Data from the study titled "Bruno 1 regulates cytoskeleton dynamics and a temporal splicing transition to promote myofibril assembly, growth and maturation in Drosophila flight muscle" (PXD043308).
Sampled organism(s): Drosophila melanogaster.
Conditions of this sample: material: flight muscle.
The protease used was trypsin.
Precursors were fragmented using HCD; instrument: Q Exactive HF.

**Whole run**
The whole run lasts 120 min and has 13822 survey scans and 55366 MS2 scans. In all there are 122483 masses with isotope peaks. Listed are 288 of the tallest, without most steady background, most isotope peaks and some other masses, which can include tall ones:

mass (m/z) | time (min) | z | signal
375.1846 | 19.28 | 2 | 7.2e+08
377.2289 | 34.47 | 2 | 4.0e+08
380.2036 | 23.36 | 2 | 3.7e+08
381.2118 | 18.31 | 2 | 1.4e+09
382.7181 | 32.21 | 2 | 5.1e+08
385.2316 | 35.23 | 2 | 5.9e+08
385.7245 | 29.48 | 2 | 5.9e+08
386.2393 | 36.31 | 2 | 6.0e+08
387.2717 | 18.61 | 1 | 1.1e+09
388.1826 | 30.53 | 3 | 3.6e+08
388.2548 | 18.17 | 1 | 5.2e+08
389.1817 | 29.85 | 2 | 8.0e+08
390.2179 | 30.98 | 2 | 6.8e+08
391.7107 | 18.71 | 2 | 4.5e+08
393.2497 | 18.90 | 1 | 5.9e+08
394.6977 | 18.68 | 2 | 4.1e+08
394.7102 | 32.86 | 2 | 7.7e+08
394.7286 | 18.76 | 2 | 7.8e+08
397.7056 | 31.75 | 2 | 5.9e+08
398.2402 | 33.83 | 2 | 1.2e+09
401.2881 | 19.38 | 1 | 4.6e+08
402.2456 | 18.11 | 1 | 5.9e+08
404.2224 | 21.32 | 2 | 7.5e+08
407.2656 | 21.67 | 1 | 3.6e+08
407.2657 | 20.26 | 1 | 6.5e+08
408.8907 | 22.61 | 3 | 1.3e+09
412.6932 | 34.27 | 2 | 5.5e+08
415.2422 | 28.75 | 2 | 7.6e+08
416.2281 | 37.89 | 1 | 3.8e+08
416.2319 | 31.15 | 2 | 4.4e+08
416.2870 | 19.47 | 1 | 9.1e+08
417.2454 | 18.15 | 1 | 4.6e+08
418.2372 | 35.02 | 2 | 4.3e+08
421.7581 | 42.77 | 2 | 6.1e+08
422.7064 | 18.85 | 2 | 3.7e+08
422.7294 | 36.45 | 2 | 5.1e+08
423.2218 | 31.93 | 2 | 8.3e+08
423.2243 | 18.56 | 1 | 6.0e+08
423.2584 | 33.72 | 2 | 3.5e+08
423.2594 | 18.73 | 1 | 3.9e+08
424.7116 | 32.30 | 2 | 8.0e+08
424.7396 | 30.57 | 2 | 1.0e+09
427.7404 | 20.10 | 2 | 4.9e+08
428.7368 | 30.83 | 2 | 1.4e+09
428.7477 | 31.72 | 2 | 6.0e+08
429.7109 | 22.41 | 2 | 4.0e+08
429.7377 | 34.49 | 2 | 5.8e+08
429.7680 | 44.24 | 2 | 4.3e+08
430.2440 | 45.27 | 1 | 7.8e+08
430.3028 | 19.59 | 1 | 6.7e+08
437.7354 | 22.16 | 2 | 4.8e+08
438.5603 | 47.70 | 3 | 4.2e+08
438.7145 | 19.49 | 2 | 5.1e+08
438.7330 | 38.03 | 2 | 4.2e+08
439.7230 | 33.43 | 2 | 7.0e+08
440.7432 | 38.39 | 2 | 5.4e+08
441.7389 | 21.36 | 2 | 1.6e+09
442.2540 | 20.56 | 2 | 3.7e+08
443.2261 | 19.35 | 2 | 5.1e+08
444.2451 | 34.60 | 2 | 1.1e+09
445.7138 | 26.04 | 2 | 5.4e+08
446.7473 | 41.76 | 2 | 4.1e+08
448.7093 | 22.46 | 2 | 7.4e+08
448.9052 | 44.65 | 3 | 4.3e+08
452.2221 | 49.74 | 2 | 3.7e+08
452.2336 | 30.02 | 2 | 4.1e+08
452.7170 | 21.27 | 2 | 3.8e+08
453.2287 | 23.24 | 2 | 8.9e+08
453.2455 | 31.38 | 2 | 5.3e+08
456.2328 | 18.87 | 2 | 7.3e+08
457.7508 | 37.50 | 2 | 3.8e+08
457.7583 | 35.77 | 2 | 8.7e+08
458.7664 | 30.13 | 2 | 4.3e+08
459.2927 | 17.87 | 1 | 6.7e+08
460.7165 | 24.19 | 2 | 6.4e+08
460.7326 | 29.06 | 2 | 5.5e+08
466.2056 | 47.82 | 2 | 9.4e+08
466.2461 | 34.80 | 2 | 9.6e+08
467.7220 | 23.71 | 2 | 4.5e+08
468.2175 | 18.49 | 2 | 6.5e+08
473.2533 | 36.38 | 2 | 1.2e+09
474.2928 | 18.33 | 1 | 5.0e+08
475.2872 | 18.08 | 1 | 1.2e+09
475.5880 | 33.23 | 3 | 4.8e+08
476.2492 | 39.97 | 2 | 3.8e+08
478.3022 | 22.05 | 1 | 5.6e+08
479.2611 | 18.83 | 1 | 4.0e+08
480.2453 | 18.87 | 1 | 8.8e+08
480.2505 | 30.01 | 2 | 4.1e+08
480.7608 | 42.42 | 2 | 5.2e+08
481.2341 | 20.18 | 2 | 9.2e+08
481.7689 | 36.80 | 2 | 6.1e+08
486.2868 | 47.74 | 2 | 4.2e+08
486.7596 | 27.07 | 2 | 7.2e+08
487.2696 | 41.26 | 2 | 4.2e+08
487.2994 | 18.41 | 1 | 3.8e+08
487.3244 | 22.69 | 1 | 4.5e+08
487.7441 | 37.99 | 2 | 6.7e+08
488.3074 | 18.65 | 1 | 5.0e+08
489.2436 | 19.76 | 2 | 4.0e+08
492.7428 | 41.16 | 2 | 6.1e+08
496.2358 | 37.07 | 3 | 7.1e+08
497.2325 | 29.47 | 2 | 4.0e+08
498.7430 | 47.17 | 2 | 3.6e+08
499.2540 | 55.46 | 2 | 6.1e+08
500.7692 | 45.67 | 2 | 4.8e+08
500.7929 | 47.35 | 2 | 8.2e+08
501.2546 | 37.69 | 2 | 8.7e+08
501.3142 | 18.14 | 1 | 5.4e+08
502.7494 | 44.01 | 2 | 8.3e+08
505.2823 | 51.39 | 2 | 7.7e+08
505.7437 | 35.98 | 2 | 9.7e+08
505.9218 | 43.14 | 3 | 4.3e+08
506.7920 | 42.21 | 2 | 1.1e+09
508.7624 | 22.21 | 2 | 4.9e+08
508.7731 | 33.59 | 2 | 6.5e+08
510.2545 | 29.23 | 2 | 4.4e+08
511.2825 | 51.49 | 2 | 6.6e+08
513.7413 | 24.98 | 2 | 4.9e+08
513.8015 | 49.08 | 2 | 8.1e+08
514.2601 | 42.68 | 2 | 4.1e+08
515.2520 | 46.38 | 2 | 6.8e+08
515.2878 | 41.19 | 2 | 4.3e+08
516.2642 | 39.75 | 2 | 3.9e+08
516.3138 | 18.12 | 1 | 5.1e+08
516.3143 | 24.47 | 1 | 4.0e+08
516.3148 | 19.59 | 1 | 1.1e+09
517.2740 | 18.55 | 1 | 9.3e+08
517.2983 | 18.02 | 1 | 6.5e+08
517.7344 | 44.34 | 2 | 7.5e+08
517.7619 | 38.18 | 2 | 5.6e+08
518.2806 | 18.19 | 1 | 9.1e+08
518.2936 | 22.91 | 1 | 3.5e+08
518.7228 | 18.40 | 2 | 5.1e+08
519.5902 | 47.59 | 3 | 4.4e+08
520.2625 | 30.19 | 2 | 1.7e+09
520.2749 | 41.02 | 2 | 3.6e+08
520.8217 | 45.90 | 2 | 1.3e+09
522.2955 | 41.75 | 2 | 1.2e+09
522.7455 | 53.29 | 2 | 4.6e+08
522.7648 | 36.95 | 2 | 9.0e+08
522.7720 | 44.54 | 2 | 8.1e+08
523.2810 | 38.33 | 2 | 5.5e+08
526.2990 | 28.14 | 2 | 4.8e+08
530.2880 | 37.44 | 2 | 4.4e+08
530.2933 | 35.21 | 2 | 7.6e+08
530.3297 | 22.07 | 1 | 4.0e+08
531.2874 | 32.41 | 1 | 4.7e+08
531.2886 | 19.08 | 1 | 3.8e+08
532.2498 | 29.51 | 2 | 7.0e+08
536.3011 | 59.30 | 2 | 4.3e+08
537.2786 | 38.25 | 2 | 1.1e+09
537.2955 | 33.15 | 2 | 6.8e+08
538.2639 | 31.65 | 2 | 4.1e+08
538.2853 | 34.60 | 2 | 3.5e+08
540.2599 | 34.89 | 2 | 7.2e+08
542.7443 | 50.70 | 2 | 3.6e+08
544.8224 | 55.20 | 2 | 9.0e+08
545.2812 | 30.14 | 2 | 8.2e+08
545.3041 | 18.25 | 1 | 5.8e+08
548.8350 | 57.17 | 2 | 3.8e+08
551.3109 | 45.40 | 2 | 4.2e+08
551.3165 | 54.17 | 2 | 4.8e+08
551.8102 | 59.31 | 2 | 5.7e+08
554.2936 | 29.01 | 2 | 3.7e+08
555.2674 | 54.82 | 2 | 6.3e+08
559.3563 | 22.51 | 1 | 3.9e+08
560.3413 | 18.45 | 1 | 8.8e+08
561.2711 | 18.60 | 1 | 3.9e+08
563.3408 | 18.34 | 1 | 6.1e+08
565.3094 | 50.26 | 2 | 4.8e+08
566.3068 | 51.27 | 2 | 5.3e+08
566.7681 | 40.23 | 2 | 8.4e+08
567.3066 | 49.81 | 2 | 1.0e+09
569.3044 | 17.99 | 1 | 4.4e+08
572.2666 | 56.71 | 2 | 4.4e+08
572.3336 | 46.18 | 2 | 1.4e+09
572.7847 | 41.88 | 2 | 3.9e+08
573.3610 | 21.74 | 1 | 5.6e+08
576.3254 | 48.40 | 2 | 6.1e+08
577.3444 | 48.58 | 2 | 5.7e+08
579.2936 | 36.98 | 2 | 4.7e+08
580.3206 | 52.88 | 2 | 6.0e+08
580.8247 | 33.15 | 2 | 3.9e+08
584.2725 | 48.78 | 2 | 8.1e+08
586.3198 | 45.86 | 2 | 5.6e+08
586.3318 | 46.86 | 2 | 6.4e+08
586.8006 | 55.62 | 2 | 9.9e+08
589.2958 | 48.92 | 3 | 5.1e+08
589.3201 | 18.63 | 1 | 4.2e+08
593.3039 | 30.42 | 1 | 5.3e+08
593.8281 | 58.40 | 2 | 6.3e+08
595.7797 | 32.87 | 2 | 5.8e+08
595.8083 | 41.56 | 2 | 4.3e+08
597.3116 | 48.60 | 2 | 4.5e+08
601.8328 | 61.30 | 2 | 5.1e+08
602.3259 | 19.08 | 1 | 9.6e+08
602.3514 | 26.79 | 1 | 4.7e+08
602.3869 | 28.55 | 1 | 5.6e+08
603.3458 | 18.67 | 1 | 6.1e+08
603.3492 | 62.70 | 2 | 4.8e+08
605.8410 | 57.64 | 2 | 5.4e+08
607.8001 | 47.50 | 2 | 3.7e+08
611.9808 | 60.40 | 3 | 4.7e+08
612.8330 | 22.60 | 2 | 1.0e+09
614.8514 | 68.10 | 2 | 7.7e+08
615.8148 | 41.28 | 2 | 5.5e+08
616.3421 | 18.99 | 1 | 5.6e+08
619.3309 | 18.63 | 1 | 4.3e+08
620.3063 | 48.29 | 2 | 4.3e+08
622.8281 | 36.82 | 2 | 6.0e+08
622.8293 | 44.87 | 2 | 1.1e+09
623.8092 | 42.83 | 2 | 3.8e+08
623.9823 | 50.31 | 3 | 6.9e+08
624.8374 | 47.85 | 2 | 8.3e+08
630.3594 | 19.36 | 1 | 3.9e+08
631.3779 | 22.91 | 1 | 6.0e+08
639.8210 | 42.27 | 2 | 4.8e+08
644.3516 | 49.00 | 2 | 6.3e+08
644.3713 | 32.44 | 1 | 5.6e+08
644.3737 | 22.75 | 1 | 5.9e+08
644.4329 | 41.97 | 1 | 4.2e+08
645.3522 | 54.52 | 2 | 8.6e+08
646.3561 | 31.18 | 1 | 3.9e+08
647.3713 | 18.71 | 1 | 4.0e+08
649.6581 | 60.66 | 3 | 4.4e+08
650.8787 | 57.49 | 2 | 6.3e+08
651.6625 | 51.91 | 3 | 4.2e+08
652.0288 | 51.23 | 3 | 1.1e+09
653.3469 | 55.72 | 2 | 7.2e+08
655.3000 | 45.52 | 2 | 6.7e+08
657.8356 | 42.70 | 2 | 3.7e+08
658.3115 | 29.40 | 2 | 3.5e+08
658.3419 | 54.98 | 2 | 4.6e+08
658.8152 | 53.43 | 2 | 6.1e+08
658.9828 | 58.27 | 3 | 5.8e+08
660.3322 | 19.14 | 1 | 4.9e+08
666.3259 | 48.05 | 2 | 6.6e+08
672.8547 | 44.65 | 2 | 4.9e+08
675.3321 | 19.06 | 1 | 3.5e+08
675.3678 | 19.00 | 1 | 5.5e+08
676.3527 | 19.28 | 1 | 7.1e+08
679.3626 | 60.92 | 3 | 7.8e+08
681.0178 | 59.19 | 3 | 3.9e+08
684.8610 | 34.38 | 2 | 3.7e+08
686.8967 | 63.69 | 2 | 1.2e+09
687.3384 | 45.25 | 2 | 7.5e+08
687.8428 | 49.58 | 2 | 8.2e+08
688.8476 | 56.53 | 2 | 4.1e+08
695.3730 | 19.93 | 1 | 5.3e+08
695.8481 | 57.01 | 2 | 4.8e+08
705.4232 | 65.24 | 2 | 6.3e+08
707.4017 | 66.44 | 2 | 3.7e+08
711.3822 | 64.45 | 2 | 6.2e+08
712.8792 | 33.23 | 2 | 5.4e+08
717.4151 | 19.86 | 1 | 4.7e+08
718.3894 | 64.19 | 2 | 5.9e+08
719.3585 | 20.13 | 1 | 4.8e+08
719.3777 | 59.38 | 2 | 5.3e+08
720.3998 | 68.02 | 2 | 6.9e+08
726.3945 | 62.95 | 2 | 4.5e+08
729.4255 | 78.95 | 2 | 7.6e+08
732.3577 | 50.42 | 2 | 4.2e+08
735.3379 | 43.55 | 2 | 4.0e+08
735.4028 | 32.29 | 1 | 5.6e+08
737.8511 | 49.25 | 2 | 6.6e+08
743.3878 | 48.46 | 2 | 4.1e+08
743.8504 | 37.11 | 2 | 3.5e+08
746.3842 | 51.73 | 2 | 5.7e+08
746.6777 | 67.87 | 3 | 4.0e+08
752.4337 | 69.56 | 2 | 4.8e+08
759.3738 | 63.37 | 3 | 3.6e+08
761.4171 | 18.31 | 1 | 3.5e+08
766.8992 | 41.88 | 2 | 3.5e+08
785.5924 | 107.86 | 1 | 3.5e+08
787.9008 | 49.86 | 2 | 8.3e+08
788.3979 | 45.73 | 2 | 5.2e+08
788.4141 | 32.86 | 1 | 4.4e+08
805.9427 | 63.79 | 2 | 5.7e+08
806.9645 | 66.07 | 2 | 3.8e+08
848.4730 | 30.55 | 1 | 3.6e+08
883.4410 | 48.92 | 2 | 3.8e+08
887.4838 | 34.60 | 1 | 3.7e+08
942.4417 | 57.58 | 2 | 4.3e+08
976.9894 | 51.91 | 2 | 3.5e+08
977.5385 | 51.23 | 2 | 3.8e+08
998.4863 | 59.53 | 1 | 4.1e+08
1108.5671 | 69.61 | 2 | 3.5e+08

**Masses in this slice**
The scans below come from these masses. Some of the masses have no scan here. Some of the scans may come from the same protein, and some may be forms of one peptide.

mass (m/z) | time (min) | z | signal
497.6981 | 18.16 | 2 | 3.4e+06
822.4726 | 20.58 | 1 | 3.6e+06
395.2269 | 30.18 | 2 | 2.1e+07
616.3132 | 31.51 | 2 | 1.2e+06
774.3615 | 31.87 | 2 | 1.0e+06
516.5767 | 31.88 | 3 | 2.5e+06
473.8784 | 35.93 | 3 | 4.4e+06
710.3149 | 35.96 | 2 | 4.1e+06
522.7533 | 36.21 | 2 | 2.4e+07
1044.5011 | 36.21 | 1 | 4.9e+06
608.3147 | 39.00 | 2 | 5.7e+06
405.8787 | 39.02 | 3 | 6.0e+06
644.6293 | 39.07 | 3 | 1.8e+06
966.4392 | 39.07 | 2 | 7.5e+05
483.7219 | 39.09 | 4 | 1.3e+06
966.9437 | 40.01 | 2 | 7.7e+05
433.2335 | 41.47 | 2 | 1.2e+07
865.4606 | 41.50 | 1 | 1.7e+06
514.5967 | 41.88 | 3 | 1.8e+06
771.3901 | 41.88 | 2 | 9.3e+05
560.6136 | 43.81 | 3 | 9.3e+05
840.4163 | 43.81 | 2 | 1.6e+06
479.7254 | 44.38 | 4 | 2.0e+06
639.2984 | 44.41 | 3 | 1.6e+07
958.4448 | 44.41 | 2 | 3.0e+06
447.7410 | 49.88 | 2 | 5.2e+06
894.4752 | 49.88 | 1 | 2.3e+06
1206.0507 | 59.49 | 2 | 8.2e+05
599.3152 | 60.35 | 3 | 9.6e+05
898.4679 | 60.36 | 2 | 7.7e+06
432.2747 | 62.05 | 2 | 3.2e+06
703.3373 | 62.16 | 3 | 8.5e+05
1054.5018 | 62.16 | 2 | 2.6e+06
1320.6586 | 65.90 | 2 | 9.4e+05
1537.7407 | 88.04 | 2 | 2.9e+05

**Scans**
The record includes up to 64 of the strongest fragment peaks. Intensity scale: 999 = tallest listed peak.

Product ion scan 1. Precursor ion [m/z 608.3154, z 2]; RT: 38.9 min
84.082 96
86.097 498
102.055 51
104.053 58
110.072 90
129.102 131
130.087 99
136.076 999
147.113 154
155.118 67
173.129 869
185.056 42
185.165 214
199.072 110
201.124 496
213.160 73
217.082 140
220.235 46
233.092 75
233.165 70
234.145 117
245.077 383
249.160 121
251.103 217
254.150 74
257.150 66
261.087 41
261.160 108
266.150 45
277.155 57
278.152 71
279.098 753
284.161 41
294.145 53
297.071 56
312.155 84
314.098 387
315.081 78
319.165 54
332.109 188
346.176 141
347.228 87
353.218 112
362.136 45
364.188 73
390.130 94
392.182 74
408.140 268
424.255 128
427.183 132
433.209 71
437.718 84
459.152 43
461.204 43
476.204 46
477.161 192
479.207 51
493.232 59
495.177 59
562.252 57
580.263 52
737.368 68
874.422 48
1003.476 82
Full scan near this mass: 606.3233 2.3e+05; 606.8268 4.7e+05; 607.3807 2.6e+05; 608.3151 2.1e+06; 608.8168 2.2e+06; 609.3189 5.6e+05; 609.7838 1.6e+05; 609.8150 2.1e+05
Peak labels: y1 (147.113), y2 (278.152), y6 (737.368), y7 (874.422), y7++ (437.718), y8 (1003.476), b2 (213.160), y1-H2O (129.102), y1-NH3 (130.087), y8-H2O++ (493.232), a2 (185.165), immonium K-NH3 (84.082), immonium L/I (86.097), immonium E (102.055), immonium M (104.053), immonium H (110.072)
Candidate: LVEHNMTLMK (confidence 0.99)
Protein: Proline dehydrogenase 1, mitochondrial (slgA, Q04499)

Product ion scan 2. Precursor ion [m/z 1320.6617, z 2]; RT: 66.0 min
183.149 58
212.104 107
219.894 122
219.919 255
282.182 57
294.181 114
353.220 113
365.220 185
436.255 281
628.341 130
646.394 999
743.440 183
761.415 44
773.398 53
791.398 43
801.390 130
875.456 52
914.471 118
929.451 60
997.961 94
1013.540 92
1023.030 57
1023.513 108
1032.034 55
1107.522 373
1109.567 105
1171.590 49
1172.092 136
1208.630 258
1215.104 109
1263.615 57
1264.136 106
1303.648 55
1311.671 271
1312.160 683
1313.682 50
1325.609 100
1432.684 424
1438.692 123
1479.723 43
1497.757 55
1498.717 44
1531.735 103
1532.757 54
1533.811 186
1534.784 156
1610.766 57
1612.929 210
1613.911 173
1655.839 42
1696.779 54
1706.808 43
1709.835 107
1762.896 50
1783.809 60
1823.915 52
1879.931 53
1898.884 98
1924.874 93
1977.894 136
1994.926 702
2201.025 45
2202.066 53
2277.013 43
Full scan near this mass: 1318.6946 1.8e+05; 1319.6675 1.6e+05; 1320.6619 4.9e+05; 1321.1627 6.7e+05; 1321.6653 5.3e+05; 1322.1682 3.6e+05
Peak labels: y2 (294.181), y3 (365.220), y4 (436.255), y6 (646.394), y7 (761.415), y8 (875.456), y10 (1109.567), y11 (1208.630), y14 (1533.811), y22++ (1171.590), y23++ (1215.104), y24++ (1263.615), b2 (212.104), b11 (1107.522), b14 (1432.684), b15 (1531.735), b19 (1994.926), b19++ (997.961), b16-NH3++ (801.390), b19-NH3 (1977.894), precursor-H2O++ (1311.671), precursor-NH3++ (1312.160), internal PIA (282.182), internal PIAA (353.220)
Candidate: NPSPAGSPQRDPLDVSFNDPIAAFK (confidence 0.99)
Protein: Proline dehydrogenase 1, mitochondrial (slgA, Q04499)

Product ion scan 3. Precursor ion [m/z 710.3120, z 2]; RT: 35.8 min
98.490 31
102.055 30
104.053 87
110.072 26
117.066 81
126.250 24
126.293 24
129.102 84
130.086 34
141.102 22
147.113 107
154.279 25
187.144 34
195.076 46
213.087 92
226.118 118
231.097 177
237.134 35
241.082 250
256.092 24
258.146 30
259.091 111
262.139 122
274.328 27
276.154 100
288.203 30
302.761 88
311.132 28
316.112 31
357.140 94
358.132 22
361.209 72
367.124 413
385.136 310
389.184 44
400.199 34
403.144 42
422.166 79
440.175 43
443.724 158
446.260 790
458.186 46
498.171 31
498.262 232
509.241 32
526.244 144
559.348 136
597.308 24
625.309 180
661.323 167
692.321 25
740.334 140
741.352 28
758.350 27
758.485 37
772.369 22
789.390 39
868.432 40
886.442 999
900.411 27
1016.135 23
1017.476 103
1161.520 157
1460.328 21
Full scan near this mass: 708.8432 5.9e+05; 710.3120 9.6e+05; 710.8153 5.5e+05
Peak labels: y1 (147.113), y2 (262.139), y3 (361.209), y4 (498.262), y5 (661.323), y6 (789.390), y7 (886.442), y7++ (443.724), y8 (1017.476), y8++ (509.241), y10 (1161.520), b2 (259.091), b3 (316.112), b4 (403.144), y1-H2O (129.102), y1-NH3 (130.086), y6-NH3 (772.369), y7-H2O (868.432), b2-H2O (241.082), b4-H2O (385.136), a1 (102.055), a2 (231.097), internal PQ (226.118), internal HV (237.134), internal PQY (389.184), internal YHV (400.199), internal PQYHV (625.309), internal PQYHVD (740.334), immonium M (104.053), immonium H (110.072)
Candidate: EEGSMPQYHVDK (confidence 0.99)
Protein: Proline dehydrogenase 1, mitochondrial (slgA, Q04499)

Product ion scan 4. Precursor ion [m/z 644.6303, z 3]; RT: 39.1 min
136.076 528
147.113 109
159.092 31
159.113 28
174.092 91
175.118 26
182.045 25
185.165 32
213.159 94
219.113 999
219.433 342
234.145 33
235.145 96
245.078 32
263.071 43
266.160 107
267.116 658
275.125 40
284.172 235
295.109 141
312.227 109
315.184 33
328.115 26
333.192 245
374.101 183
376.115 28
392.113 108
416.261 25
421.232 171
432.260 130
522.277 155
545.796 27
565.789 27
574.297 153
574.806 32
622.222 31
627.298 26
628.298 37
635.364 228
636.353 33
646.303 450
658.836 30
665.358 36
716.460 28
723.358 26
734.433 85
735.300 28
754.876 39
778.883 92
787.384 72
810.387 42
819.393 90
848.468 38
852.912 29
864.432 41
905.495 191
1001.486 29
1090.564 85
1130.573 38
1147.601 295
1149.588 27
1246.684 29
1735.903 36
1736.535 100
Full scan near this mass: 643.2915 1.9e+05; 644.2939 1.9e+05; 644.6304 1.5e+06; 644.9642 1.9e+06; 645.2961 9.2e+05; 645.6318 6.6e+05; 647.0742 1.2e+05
Peak labels: y1 (147.113), y2 (284.172), y3 (421.232), y4 (522.277), y5 (635.364), y6 (734.433), y7 (848.468), y8 (905.495), y10 (1090.564), y10++ (545.796), y11 (1147.601), y11++ (574.297), y12 (1246.684), y14++ (754.876), y15++ (819.393), b2 (295.109), y2-H2O (266.160), y11-NH3 (1130.573), y11-NH3++ (565.789), y15-H2O++ (810.387), b5-CH4SO (622.222), a2 (267.116), internal VL-CO (185.165), internal VL (213.159), internal ED (245.078), internal DM[Oxidation] (263.071), internal HH (275.125), internal EDM[Oxidation]-H2O (374.101), internal MED (376.115), internal EDM[Oxidation] (392.113), immonium Y (136.076)
Candidate: YMEDM[Oxidation]VGGQGNVLTHHK (confidence 0.99)
Protein: Proline dehydrogenase 1, mitochondrial (slgA, Q04499)

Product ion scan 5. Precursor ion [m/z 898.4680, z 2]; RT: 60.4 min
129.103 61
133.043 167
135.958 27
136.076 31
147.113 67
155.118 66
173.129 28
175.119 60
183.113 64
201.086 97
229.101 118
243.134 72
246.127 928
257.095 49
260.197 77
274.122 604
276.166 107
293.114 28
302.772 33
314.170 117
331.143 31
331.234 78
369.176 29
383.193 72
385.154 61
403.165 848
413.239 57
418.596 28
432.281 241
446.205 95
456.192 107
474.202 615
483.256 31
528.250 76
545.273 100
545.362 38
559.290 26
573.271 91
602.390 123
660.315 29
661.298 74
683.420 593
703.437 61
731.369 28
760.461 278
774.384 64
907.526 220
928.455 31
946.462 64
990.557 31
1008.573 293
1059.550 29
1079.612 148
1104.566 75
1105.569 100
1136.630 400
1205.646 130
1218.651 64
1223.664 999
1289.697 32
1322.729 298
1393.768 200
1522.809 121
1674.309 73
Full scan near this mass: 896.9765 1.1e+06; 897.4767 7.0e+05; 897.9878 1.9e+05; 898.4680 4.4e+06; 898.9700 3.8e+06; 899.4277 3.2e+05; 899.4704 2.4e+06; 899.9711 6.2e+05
Peak labels: y1 (147.113), y2 (260.197), y3 (331.234), y4 (432.281), y5 (545.362), y6 (602.390), y7 (703.437), y8 (760.461), y9 (907.526), y10 (1008.573), y11 (1079.612), y12 (1136.630), y13 (1223.664), y14 (1322.729), y15 (1393.768), y16 (1522.809), b2 (274.122), b3 (403.165), b4 (474.202), b5 (573.271), y1-H2O (129.103), y10-H2O (990.557), y13-H2O (1205.646), b3-H2O (385.154), b4-H2O (456.192), a1 (133.043), a2 (246.127), a4 (446.205), a5 (545.273), internal EA (201.086), internal LE (243.134), internal LEA (314.170), internal LEAV (413.239)
Candidate: C[Carbamidomethyl]LEAVSGATFGTGITAIK (confidence 0.99)
Protein: a variant or close relative of Proline dehydrogenase 1, mitochondrial (slgA, Q04499)

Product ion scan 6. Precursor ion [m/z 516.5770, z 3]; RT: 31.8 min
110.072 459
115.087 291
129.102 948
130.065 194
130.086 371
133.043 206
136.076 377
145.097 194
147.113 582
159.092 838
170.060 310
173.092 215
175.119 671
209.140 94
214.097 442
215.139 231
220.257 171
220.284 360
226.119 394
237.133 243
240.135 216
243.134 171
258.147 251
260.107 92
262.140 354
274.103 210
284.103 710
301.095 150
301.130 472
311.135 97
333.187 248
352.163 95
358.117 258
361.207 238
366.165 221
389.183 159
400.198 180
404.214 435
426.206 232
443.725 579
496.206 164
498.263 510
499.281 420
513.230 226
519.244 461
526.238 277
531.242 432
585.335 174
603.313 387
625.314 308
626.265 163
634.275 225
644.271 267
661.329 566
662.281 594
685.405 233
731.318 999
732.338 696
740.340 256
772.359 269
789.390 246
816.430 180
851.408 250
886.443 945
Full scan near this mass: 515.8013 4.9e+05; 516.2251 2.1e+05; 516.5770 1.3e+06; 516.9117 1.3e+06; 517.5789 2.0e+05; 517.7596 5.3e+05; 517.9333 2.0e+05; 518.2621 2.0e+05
Against scan 3, this peptide measures about 128.10 Da heavier. Recurring here: that scan's y1, y2, y3, y4, y5, y6, y7 and y7++. Shifted by that mass: that scan's b4 to 531.242 (b5 here).
Peak labels: y1 (147.113), y2 (262.140), y3 (361.207), y4 (498.263), y5 (661.329), y6 (789.390), y7 (886.443), y7++ (443.725), b2 (258.147), b5 (531.242), b6 (662.281), y1-H2O (129.102), y1-NH3 (130.086), y6-NH3 (772.359), b2-H2O (240.135), b4-NH3++ (214.097), b5-H2O (513.230), b6-H2O (644.271), internal EGS (274.103), internal HVD (352.163), internal PQY (389.183), internal YHV (400.198), internal PQYH (526.238), internal PQYHVD (740.340), immonium H (110.072), immonium Y (136.076)
Candidate: KEEGSMPQYHVDK (confidence 0.99)
Protein: Proline dehydrogenase 1, mitochondrial (slgA, Q04499)

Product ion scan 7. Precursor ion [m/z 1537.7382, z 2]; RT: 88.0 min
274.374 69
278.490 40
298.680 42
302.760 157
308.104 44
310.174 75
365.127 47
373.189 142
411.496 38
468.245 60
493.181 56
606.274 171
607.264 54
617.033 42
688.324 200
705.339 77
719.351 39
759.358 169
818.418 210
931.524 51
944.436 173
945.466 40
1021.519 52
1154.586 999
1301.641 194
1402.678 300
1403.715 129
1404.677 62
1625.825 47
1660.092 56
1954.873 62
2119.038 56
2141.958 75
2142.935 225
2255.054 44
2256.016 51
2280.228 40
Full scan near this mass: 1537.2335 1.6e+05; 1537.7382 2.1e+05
Peak labels: y2 (310.174), y4 (468.245), y6 (688.324), y7 (759.358), y9 (944.436), y11 (1154.586), y12 (1301.641), y13 (1402.678), y19 (2141.958), y20 (2255.054), b3 (373.189), b6 (705.339), b7 (818.418), b8 (931.524), internal C[Carbamidomethyl]F (308.104), internal C[Carbamidomethyl]FG (365.127), internal C[Carbamidomethyl]FGQ (493.181)
Candidate: VIC[Carbamidomethyl]FGQLLGMC[Carbamidomethyl]DYITFPLGQAGYSAYK selected as M+2 (confidence 0.90)
Protein: Proline dehydrogenase 1, mitochondrial (slgA, Q04499)

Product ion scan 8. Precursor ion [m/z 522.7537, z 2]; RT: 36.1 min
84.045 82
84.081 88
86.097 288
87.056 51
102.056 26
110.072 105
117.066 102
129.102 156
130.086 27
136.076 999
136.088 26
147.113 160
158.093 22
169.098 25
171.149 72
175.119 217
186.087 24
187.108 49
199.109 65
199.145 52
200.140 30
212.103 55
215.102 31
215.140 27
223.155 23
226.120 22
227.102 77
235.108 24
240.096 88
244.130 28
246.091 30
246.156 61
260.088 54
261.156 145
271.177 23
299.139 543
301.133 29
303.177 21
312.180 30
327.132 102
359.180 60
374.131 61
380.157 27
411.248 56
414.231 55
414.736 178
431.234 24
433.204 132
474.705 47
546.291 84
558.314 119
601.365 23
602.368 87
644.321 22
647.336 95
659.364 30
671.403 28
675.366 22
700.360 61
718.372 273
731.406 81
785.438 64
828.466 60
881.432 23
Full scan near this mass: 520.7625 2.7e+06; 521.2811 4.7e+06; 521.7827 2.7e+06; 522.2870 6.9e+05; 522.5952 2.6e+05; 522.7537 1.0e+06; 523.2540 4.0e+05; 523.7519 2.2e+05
Peak labels: y1 (147.113), y2 (261.156), y4 (433.204), y5 (546.291), y6 (647.336), y7 (718.372), y8 (881.432), b2 (327.132), y1-H2O (129.102), y1-NH3 (130.086), y2-NH3 (244.130), y7-H2O (700.360), b3-H2O (380.157), a2 (299.139), internal TL (215.140), internal YA (235.108), immonium K-NH3 (84.081), immonium L/I (86.097), immonium N (87.056), immonium Y (136.076)
Candidate: YYATLGDNK (confidence 0.99)
Protein: Proline dehydrogenase 1, mitochondrial (slgA, Q04499)

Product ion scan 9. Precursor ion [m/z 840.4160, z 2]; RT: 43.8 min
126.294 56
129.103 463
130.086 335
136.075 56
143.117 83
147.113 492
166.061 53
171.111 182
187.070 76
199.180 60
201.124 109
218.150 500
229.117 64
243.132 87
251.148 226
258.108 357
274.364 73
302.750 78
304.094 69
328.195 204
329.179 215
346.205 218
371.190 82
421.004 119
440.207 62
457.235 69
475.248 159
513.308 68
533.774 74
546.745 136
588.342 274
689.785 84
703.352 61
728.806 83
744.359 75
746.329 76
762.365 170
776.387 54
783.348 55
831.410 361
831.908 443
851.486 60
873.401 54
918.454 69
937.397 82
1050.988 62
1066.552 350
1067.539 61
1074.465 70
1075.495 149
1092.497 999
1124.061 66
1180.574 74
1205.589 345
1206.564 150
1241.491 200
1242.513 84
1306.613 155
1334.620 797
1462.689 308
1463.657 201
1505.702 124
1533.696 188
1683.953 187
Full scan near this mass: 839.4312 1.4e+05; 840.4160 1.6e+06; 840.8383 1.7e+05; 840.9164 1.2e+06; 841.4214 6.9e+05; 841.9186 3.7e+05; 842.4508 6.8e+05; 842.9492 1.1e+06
Peak labels: y1 (147.113), y2 (218.150), y3 (346.205), y4 (475.248), y5 (588.342), y6 (703.352), y8 (918.454), b6 (762.365), b9 (1092.497), b9++ (546.745), b10 (1205.589), b11 (1334.620), b12 (1462.689), b13 (1533.696), y1-H2O (129.103), y1-NH3 (130.086), y2-NH3 (201.124), y3-NH3 (329.179), y4-H2O (457.235), b6-H2O (744.359), b9-H2O (1074.465), precursor-H2O++ (831.410), precursor-NH3++ (831.908), internal EV (229.117), internal LE (243.132), internal EQ (258.108), internal LEQ (371.190)
Candidate: ETFREVNTDLEQAK (confidence 0.99)
Protein: Proline dehydrogenase 1, mitochondrial (slgA, Q04499)

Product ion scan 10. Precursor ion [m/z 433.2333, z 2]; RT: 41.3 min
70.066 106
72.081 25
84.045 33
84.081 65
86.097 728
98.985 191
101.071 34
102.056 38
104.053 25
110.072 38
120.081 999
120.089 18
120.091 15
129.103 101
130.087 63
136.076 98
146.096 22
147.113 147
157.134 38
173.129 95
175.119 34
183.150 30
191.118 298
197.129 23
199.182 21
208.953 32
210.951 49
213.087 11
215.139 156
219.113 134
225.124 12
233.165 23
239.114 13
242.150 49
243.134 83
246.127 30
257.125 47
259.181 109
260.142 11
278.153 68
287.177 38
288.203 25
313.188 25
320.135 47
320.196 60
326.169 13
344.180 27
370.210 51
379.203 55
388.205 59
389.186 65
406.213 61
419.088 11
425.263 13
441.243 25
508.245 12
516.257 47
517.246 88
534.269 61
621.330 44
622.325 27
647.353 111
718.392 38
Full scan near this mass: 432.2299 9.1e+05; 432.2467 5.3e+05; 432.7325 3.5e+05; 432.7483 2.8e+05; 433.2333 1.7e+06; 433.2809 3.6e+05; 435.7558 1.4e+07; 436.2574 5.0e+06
Peak labels: y1 (147.113), y2 (278.153), y3 (406.213), y4 (534.269), y5 (647.353), y6 (718.392), b2 (219.113), y1-H2O (129.103), y1-NH3 (130.087), y2-H2O (260.142), y3-NH3 (389.186), y4-H2O (516.257), y4-NH3 (517.246), a2 (191.118), internal IQ (242.150), internal QQ (257.125), internal AIQ (313.188), internal IQQ (370.210), internal AIQQ (441.243), immonium Q-NH3 (84.045), immonium K-NH3 (84.081), immonium L/I (86.097), immonium Q (101.071), immonium M (104.053), immonium F (120.081)
Candidate: FAIQQMK (confidence 0.99)
Protein: Proline dehydrogenase 1, mitochondrial (slgA, Q04499)

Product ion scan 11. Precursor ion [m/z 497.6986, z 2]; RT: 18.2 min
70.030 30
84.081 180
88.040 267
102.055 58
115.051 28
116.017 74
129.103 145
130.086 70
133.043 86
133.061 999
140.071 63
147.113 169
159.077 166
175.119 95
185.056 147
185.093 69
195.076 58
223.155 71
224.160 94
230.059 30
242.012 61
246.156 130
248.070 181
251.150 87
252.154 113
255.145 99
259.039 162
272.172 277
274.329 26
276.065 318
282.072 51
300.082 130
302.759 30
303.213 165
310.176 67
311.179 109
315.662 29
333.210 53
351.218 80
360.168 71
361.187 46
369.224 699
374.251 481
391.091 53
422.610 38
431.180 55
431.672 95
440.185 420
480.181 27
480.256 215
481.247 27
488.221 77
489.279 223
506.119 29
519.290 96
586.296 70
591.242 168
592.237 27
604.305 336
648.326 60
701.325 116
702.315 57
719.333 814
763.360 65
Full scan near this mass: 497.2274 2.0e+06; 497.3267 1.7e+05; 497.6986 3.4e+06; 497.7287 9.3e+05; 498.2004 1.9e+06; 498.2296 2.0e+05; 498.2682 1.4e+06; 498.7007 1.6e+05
Peak labels: y1 (147.113), y2 (303.213), y3 (374.251), y4 (489.279), y5 (604.305), y6 (719.333), y6++ (360.168), y7++ (440.185), b2 (276.065), b3 (391.091), b4 (506.119), y1-H2O (129.103), y1-NH3 (130.086), y5-H2O (586.296), y6-H2O (701.325), y7-H2O++ (431.180), y7-NH3++ (431.672), a1 (88.040), a2 (248.070), immonium K-NH3 (84.081), immonium C(cam) (133.043)
Candidate: DC[Carbamidomethyl]DDDARK (confidence 0.99)
Protein: Proline dehydrogenase 1, mitochondrial (slgA, Q04499)

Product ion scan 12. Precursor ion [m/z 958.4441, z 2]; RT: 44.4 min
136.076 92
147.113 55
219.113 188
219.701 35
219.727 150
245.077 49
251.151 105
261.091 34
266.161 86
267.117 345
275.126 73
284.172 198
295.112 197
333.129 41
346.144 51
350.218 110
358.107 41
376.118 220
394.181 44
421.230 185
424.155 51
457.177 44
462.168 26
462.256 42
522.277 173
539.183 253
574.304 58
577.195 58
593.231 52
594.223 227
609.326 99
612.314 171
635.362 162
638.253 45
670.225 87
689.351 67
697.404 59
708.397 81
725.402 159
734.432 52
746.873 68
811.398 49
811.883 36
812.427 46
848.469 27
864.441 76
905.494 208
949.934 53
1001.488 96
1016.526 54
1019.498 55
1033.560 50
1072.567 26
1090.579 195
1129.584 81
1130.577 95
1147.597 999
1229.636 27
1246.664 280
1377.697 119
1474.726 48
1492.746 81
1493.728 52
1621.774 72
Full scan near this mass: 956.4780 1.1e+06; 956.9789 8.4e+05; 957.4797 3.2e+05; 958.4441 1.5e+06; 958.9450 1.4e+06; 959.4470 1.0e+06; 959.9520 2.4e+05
Compared with scan 4, this peptide measures about 16.00 Da lighter. The peaks in common include that scan's y5, y6, y7, y8, y10, y11, y11++ and y12. Shifted by that mass, divided by the ion's charge: scan 4's y14++ to 746.873, y15++ to 811.398.
Peak labels: y1 (147.113), y2 (284.172), y3 (421.230), y4 (522.277), y5 (635.362), y6 (734.432), y7 (848.469), y8 (905.494), y9 (1033.560), y10 (1090.579), y11 (1147.597), y11++ (574.304), y12 (1246.664), y13 (1377.697), y13++ (689.351), y14 (1492.746), y14++ (746.873), y15 (1621.774), y15++ (811.398), b2 (295.112), b3 (424.155), b4 (539.183), b5 (670.225), y2-H2O (266.161), y9-NH3 (1016.526), y10-H2O (1072.567), y11-H2O (1129.584), y11-NH3 (1130.577), y12-NH3 (1229.636), y14-H2O (1474.726), a2 (267.117), precursor-NH3++ (949.934), internal ED (245.077), internal ME (261.091), internal HH (275.126), internal DMV (346.144), internal MED-H2O (358.107), internal MED (376.118), immonium Y (136.076)
Candidate: YMEDMVGGQGNVLTHHK (confidence 0.99)
Protein: Proline dehydrogenase 1, mitochondrial (slgA, Q04499)

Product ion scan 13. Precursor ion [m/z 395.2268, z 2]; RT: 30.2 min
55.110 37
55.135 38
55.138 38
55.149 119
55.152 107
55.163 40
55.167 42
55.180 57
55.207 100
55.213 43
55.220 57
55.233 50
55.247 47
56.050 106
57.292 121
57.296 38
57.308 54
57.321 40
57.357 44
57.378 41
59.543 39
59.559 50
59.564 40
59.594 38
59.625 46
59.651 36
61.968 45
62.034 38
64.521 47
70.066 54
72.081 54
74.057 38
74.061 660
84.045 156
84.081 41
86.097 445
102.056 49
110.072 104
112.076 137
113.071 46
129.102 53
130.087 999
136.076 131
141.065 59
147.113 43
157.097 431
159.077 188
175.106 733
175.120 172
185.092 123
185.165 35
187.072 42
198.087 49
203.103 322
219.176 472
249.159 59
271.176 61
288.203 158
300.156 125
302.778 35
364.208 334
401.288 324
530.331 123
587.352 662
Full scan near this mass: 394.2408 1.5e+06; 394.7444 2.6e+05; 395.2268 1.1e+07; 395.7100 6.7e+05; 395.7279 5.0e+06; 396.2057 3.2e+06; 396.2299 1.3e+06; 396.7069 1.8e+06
Peak labels: y1 (175.120), y2 (288.203), y3 (401.288), y4 (530.331), y5 (587.352), b2 (203.103), y2-NH3 (271.176), b2-H2O (185.092), a1 (74.061), a2 (175.106), internal TG-H2O (141.065), internal TG (159.077), internal GE (187.072), internal GEL (300.156), immonium E-H2O (84.045), immonium L/I (86.097), immonium E (102.056)
Candidate: TTGELIR (confidence 0.99)
Protein: Proline dehydrogenase 1, mitochondrial (slgA, Q04499)

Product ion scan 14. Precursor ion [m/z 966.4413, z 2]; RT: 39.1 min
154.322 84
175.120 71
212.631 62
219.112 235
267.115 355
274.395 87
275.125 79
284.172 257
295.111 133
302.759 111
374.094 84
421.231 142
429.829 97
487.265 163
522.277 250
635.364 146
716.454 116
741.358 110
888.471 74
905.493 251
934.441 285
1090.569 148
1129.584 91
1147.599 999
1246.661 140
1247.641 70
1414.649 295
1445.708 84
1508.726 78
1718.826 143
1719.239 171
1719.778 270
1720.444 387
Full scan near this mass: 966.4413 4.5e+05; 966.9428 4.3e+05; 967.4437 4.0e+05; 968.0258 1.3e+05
The same neutral mass as scan 4, in a different charge state and at about the same time. Recurring here: that scan's y2, y3, y4, y5, y8, y10, y11 and y12.
Peak labels: y2 (284.172), y3 (421.231), y4 (522.277), y5 (635.364), y8 (905.493), y10 (1090.569), y11 (1147.599), y12 (1246.661), y14 (1508.726), b2 (295.111), y8-NH3 (888.471), y11-H2O (1129.584), a2 (267.115), precursor-CH4SO++ (934.441), internal HH (275.125)
Candidate: YMEDM[Oxidation]VGGQGNVLTHHK (confidence 0.99)
Protein: Proline dehydrogenase 1, mitochondrial (slgA, Q04499)

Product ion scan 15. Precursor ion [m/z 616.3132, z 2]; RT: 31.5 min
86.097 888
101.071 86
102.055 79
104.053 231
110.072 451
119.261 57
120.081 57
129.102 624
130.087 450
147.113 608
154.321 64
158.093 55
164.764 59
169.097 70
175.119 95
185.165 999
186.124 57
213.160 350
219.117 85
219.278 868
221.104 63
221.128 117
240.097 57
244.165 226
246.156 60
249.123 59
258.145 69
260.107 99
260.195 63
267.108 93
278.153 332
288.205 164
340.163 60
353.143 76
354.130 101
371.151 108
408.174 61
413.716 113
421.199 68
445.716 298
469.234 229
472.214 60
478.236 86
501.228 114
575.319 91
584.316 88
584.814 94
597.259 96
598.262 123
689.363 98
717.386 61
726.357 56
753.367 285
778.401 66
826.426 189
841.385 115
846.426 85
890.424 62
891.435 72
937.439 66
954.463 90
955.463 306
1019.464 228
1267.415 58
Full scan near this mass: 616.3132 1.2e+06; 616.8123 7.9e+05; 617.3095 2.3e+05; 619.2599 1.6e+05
Relative to scan 1, the neutral mass is about 16.00 Da heavier. Shared peaks include scan 1's b2, y1 and y2. Moved by the same mass, divided by the ion's charge: that scan's y6 to 753.367, y7 to 890.424, y7++ to 445.716, y8 to 1019.464.
Peak labels: y1 (147.113), y2 (278.153), y6 (753.367), y7 (890.424), y7++ (445.716), y8 (1019.464), b2 (213.160), b7 (841.385), b7++ (421.199), b8 (954.463), y1-H2O (129.102), y1-NH3 (130.087), y5-CH4SO (575.319), y6-CH4SO (689.363), y7-CH4SO (826.426), y7-CH4SO++ (413.716), y8-CH4SO (955.463), y8-H2O++ (501.228), b8-NH3 (937.439), b8-NH3++ (469.234), a2 (185.165), precursor-CH4SO++ (584.316), internal EH (267.108), immonium L/I (86.097), immonium E (102.055), immonium M (104.053), immonium H (110.072), precursor-CH4SO++ iso1 (584.814)
Candidate: LVEHNM[Oxidation]TLMK (confidence 0.99)
Protein: Proline dehydrogenase 1, mitochondrial (slgA, Q04499)

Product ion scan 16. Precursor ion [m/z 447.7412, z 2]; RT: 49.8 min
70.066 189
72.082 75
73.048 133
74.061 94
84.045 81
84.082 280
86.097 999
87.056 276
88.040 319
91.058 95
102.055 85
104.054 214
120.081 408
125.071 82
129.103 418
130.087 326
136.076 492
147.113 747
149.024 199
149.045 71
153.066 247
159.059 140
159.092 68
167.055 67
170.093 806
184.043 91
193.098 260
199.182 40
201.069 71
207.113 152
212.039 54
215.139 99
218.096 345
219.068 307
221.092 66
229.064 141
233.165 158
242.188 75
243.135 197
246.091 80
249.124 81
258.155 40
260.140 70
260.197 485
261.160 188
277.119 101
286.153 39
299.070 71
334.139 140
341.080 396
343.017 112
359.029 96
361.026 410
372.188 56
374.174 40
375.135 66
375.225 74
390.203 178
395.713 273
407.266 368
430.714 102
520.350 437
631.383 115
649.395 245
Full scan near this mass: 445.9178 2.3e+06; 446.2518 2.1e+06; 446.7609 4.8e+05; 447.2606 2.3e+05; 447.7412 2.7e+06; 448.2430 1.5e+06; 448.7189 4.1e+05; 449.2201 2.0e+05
Peak labels: y1 (147.113), y2 (260.197), y3 (407.266), y4 (520.350), y5 (649.395), b2 (246.091), b3 (375.135), y1-H2O (129.103), y1-NH3 (130.087), y2-H2O (242.188), y5-H2O (631.383), b2-NH3 (229.064), a1 (87.056), a2 (218.096), internal MEI (374.174), internal EIF (390.203), immonium E-H2O (84.045), immonium K-NH3 (84.082), immonium L/I (86.097), immonium E (102.055), immonium M (104.054), immonium F (120.081)
Candidate: NMEIFIK (confidence 0.99)
Protein: Proline dehydrogenase 1, mitochondrial (slgA, Q04499)

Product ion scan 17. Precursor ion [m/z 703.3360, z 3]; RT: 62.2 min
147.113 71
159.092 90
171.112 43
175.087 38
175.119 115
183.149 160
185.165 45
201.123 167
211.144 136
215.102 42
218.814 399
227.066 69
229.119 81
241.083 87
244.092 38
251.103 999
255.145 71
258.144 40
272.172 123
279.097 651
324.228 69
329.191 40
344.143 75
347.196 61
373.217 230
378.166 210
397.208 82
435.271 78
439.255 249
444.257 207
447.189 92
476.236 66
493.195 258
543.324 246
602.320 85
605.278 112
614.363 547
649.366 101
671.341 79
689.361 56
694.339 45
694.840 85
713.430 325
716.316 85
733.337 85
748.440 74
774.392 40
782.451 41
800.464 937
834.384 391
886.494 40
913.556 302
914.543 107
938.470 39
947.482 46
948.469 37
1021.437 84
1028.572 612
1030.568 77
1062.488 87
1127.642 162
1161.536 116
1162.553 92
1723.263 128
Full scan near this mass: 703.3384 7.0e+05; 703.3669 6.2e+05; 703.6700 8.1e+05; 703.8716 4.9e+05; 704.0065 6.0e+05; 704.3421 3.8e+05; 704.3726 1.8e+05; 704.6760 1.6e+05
Peak labels: y1 (147.113), y3 (347.196), y4 (476.236), y5 (605.278), y6 (733.337), y7 (834.384), y9 (1062.488), b2 (211.144), b3 (324.228), b4 (439.255), b5 (602.320), b10 (1161.536), y2-H2O (258.144), y6-NH3 (716.316), b6-H2O (671.341), a2 (183.149)
Candidate: PILDYSVEEDITQEEAEK (confidence 0.99)
Protein: Proline dehydrogenase 1, mitochondrial (slgA, Q04499)

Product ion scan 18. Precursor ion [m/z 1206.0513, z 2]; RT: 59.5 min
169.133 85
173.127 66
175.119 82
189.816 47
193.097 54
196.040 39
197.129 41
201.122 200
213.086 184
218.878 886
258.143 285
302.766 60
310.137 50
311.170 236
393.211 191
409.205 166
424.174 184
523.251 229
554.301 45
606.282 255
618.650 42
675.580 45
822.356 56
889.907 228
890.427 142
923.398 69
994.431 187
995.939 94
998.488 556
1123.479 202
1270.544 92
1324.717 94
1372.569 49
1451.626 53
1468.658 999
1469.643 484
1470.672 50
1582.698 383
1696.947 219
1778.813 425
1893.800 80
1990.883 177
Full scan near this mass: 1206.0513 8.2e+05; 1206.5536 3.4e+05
Peak labels: y1 (175.119), y4 (606.282), y6 (822.356), y7 (923.398), y8 (994.431), y9 (1123.479), y10 (1270.544), y12 (1468.658), y13 (1582.698), y15 (1778.813), y15++ (889.907), y16 (1893.800), y17 (1990.883), y17++ (995.939), b2 (201.122), b3 (258.143), y12-NH3 (1451.626), b14-H2O (1470.672), a2 (173.127), internal PV-CO (169.133), internal PV (197.129), internal PD (213.086), internal PDP (310.137), internal PVN (311.170), internal PDPV (409.205), internal PDPVN (523.251)
Candidate: SLGYPDPVNPTFEATTDMYHR (confidence 0.99)
Protein: Proline dehydrogenase 1, mitochondrial (slgA, Q04499)

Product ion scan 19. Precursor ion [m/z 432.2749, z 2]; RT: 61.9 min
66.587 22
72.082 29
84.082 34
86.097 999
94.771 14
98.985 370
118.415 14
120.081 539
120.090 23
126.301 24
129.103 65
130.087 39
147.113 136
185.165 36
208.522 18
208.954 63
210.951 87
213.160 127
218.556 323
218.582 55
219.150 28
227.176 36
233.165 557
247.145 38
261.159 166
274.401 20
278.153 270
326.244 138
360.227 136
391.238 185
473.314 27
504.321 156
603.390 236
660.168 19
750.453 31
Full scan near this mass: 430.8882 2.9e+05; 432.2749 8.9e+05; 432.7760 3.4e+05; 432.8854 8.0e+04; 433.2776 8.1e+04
Peak labels: y1 (147.113), y2 (278.153), y3 (391.238), y4 (504.321), y5 (603.390), y6 (750.453), b2 (261.159), b3 (360.227), b4 (473.314), y1-H2O (129.103), y1-NH3 (130.087), a2 (233.165), internal VL-CO (185.165), internal VL (213.160), internal FV-CO (219.150), internal LL (227.176), internal FV (247.145), internal VLL (326.244), immonium V (72.082), immonium K-NH3 (84.082), immonium L/I (86.097), immonium F (120.081)
Candidate: LFVLLMK (confidence 0.99)
Protein: Proline dehydrogenase 1, mitochondrial (slgA, Q04499)

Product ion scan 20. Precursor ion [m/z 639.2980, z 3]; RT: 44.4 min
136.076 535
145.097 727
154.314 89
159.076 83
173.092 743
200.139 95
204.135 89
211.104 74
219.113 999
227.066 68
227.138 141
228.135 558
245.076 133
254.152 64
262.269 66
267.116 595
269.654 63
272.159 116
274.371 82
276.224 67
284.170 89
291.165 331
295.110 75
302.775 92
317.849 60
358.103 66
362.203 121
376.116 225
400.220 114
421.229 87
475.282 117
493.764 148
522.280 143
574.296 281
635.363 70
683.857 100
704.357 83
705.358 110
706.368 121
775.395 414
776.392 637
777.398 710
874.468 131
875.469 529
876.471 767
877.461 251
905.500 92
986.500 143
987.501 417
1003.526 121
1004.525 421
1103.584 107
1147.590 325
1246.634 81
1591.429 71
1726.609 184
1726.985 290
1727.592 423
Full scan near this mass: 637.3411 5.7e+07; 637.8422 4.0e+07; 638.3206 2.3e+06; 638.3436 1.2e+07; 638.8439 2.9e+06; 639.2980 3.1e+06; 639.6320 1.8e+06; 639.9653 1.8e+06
Same neutral mass as scan 12, at another charge and at about the same time. Recurring here: scan 12's b2, y2, y3, y4, y5, y8, y11 and y11++.
Peak labels: y2 (284.170), y3 (421.229), y4 (522.280), y5 (635.363), y8 (905.500), y11 (1147.590), y11++ (574.296), b2 (295.110), a2 (267.116), immonium Y (136.076)
Candidate: YMEDMVGGQGNVLTHHK (confidence 0.90)
Protein: Proline dehydrogenase 1, mitochondrial (slgA, Q04499)

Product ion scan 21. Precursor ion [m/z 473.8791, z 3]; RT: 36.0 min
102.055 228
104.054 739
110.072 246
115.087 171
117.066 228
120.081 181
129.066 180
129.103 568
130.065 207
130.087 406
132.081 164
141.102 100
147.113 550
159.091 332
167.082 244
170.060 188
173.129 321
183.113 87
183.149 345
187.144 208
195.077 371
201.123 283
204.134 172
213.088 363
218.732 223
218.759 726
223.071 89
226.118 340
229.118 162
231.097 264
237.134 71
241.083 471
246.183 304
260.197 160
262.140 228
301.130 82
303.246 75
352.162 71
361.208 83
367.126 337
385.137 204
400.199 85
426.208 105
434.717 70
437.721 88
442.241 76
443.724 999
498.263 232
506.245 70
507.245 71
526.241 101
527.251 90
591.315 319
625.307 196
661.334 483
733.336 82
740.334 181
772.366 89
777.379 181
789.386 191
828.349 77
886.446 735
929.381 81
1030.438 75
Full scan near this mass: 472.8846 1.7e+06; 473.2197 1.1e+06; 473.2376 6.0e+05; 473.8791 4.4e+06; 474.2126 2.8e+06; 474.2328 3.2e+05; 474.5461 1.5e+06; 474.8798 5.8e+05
Same neutral mass as scan 3, at another charge and at about the same time. Shared peaks include that scan's y1, y2, y3, y4, y5, y6, y7 and y7++.
Peak labels: y1 (147.113), y2 (262.140), y3 (361.208), y4 (498.263), y5 (661.334), y6 (789.386), y7 (886.446), y7++ (443.724), y1-H2O (129.103), y1-NH3 (130.087), y6-NH3 (772.366), y7-H2O++ (434.717), b2-H2O (241.083), b4-H2O (385.137), a1 (102.055), a2 (231.097), internal PQ (226.118), internal HV (237.134), internal YH (301.130), internal HVD (352.162), internal YHV (400.199), internal PQYH (526.241), internal PQYHV (625.307), internal PQYHVD (740.334), immonium M (104.054), immonium H (110.072)
Candidate: EEGSMPQYHVDK (confidence 0.99)
Protein: Proline dehydrogenase 1, mitochondrial (slgA, Q04499)

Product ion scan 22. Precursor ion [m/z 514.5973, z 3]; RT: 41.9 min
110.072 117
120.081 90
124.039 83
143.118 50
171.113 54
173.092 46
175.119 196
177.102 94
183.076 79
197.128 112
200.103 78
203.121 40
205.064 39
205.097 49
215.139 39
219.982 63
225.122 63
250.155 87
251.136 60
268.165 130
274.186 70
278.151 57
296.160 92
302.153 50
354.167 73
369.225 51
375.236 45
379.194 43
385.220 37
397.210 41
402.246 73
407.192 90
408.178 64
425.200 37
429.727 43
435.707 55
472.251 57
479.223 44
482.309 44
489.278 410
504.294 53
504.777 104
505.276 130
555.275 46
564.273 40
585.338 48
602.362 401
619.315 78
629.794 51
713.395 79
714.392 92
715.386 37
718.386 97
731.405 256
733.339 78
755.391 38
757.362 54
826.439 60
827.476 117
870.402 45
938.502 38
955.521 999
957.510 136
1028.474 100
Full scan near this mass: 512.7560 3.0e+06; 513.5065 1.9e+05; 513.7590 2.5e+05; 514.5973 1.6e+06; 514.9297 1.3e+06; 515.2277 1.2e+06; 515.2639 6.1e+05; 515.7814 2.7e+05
Peak labels: y1 (175.119), y2 (274.186), y3 (375.236), y5 (619.315), y6 (733.339), y7 (870.402), y7++ (435.707), y8++ (479.223), y9 (1028.474), y10++ (564.273), y11++ (629.794), b2 (171.113), b6 (585.338), y4-H2O (472.251), y10-H2O++ (555.275), a2 (143.118), immonium H (110.072)
Candidate: IGIMVASHNEDTVR (confidence 0.99)
Protein: Proline dehydrogenase 1, mitochondrial (slgA, Q04499)

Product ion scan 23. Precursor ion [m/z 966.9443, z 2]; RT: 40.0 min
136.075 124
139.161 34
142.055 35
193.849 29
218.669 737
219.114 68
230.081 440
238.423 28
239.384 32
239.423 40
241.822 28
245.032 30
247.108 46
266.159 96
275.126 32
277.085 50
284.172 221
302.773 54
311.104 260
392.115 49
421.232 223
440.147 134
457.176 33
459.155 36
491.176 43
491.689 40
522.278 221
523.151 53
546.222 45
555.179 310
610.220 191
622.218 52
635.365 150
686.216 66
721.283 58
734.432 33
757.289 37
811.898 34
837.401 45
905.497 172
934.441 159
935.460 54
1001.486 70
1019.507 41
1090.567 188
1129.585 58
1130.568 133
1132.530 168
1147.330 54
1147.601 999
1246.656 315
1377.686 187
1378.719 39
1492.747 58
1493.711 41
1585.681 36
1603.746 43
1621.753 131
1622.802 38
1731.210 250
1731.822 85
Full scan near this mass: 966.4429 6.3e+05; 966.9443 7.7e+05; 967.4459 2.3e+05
Peak labels: y2 (284.172), y3 (421.232), y4 (522.278), y5 (635.365), y6 (734.432), y8 (905.497), y10 (1090.567), y11 (1147.601), y12 (1246.656), y13 (1377.686), y14 (1492.747), y15 (1621.753), b2 (311.104), b3 (440.147), b4 (555.179), b5 (686.216), y2-H2O (266.159), y11-H2O (1129.585), y11-NH3 (1130.568), y15-H2O (1603.746), b2-CH4SO (247.108), b4-CH4SO (491.176), b5-CH4SO (622.218), b6-CH4SO (721.283), precursor-CH4SO++ (934.441), internal HH (275.126), internal M[Oxidation]E (277.085), internal M[Oxidation]ED (392.115), internal M[Oxidation]EDM (523.151), immonium Y (136.075)
Candidate: YM[Oxidation]EDMVGGQGNVLTHHK selected as M+1 (confidence 0.99)
Protein: Proline dehydrogenase 1, mitochondrial (slgA, Q04499)

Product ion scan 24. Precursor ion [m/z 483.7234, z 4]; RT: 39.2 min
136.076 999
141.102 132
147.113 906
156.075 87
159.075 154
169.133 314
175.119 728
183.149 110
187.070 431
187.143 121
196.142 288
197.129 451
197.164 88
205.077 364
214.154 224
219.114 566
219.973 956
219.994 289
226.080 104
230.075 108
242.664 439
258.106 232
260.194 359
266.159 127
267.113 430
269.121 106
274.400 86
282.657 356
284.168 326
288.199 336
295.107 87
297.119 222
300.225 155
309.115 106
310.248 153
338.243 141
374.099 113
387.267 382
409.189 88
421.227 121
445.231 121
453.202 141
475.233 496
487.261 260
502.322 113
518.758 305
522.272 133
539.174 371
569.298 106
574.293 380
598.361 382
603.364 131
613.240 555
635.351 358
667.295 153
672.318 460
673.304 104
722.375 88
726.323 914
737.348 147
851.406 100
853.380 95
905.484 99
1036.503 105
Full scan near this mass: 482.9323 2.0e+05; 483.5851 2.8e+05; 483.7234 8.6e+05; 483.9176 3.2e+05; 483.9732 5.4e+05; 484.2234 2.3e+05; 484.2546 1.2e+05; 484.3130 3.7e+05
Same neutral mass as scan 14, in a different charge state and at about the same time. The peaks in common include that scan's b2, y2, y3, y4, y5 and y8.
Peak labels: y1 (147.113), y2 (284.168), y3 (421.227), y4 (522.272), y5 (635.351), y8 (905.484), y11++ (574.293), b2 (295.107), b4 (539.174), y2-H2O (266.159), a2 (267.113), immonium Y (136.076)
Candidate: YMEDM[Oxidation]VGGQGNVLTHHK (confidence 0.98)
Protein: Proline dehydrogenase 1, mitochondrial (slgA, Q04499)

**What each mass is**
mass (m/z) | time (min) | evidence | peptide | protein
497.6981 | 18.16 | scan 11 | DC[Carbamidomethyl]DDDARK | slgA
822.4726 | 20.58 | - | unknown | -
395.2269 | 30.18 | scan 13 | TTGELIR | slgA
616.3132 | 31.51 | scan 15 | LVEHNM[Oxidation]TLMK | slgA
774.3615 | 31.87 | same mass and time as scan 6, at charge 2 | KEEGSMPQYHVDK | slgA
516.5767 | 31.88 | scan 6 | KEEGSMPQYHVDK | slgA
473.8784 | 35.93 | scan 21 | EEGSMPQYHVDK | slgA
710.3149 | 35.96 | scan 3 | EEGSMPQYHVDK | slgA
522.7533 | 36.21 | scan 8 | YYATLGDNK | slgA
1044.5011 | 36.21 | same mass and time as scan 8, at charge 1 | YYATLGDNK | slgA
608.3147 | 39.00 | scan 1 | LVEHNMTLMK | slgA
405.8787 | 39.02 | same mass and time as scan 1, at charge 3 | LVEHNMTLMK | slgA
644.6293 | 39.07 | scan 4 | YMEDM[Oxidation]VGGQGNVLTHHK | slgA
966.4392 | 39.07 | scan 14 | YMEDM[Oxidation]VGGQGNVLTHHK | slgA
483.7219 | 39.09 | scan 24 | YMEDM[Oxidation]VGGQGNVLTHHK | slgA
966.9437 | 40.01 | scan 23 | YM[Oxidation]EDMVGGQGNVLTHHK selected as M+1 | slgA
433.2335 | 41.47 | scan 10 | FAIQQMK | slgA
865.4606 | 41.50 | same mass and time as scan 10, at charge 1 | FAIQQMK | slgA
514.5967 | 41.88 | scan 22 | IGIMVASHNEDTVR | slgA
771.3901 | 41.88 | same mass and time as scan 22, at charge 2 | IGIMVASHNEDTVR | slgA
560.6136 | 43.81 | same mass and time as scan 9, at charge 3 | ETFREVNTDLEQAK | slgA
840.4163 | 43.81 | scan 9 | ETFREVNTDLEQAK | slgA
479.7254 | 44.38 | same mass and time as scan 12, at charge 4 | YMEDMVGGQGNVLTHHK | slgA
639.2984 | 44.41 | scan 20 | YMEDMVGGQGNVLTHHK | slgA
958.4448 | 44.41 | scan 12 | YMEDMVGGQGNVLTHHK | slgA
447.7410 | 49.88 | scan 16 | NMEIFIK | slgA
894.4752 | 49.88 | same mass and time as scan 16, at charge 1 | NMEIFIK | slgA
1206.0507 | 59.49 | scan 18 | SLGYPDPVNPTFEATTDMYHR | slgA
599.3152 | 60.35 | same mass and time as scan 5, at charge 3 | C[Carbamidomethyl]LEAVSGATFGTGITAIK | a variant or close relative of slgA
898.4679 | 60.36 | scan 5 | C[Carbamidomethyl]LEAVSGATFGTGITAIK | a variant or close relative of slgA
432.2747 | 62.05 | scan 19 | LFVLLMK | slgA
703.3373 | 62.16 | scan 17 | PILDYSVEEDITQEEAEK | slgA
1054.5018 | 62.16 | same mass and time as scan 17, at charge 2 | PILDYSVEEDITQEEAEK | slgA
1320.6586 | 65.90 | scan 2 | NPSPAGSPQRDPLDVSFNDPIAAFK | slgA
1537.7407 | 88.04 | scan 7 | VIC[Carbamidomethyl]FGQLLGMC[Carbamidomethyl]DYITFPLGQAGYSAYK selected as M+2 | slgA

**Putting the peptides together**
- Scans 1, 2, 3, 4, 5, 6, 7, 8, 9, 10, 11, 12, 13, 14, 15, 16, 17, 18, 19, 20, 21, 22, 23 and 24: 17 peptides of Proline dehydrogenase 1, mitochondrial (slgA, Q04499) or of its close relatives.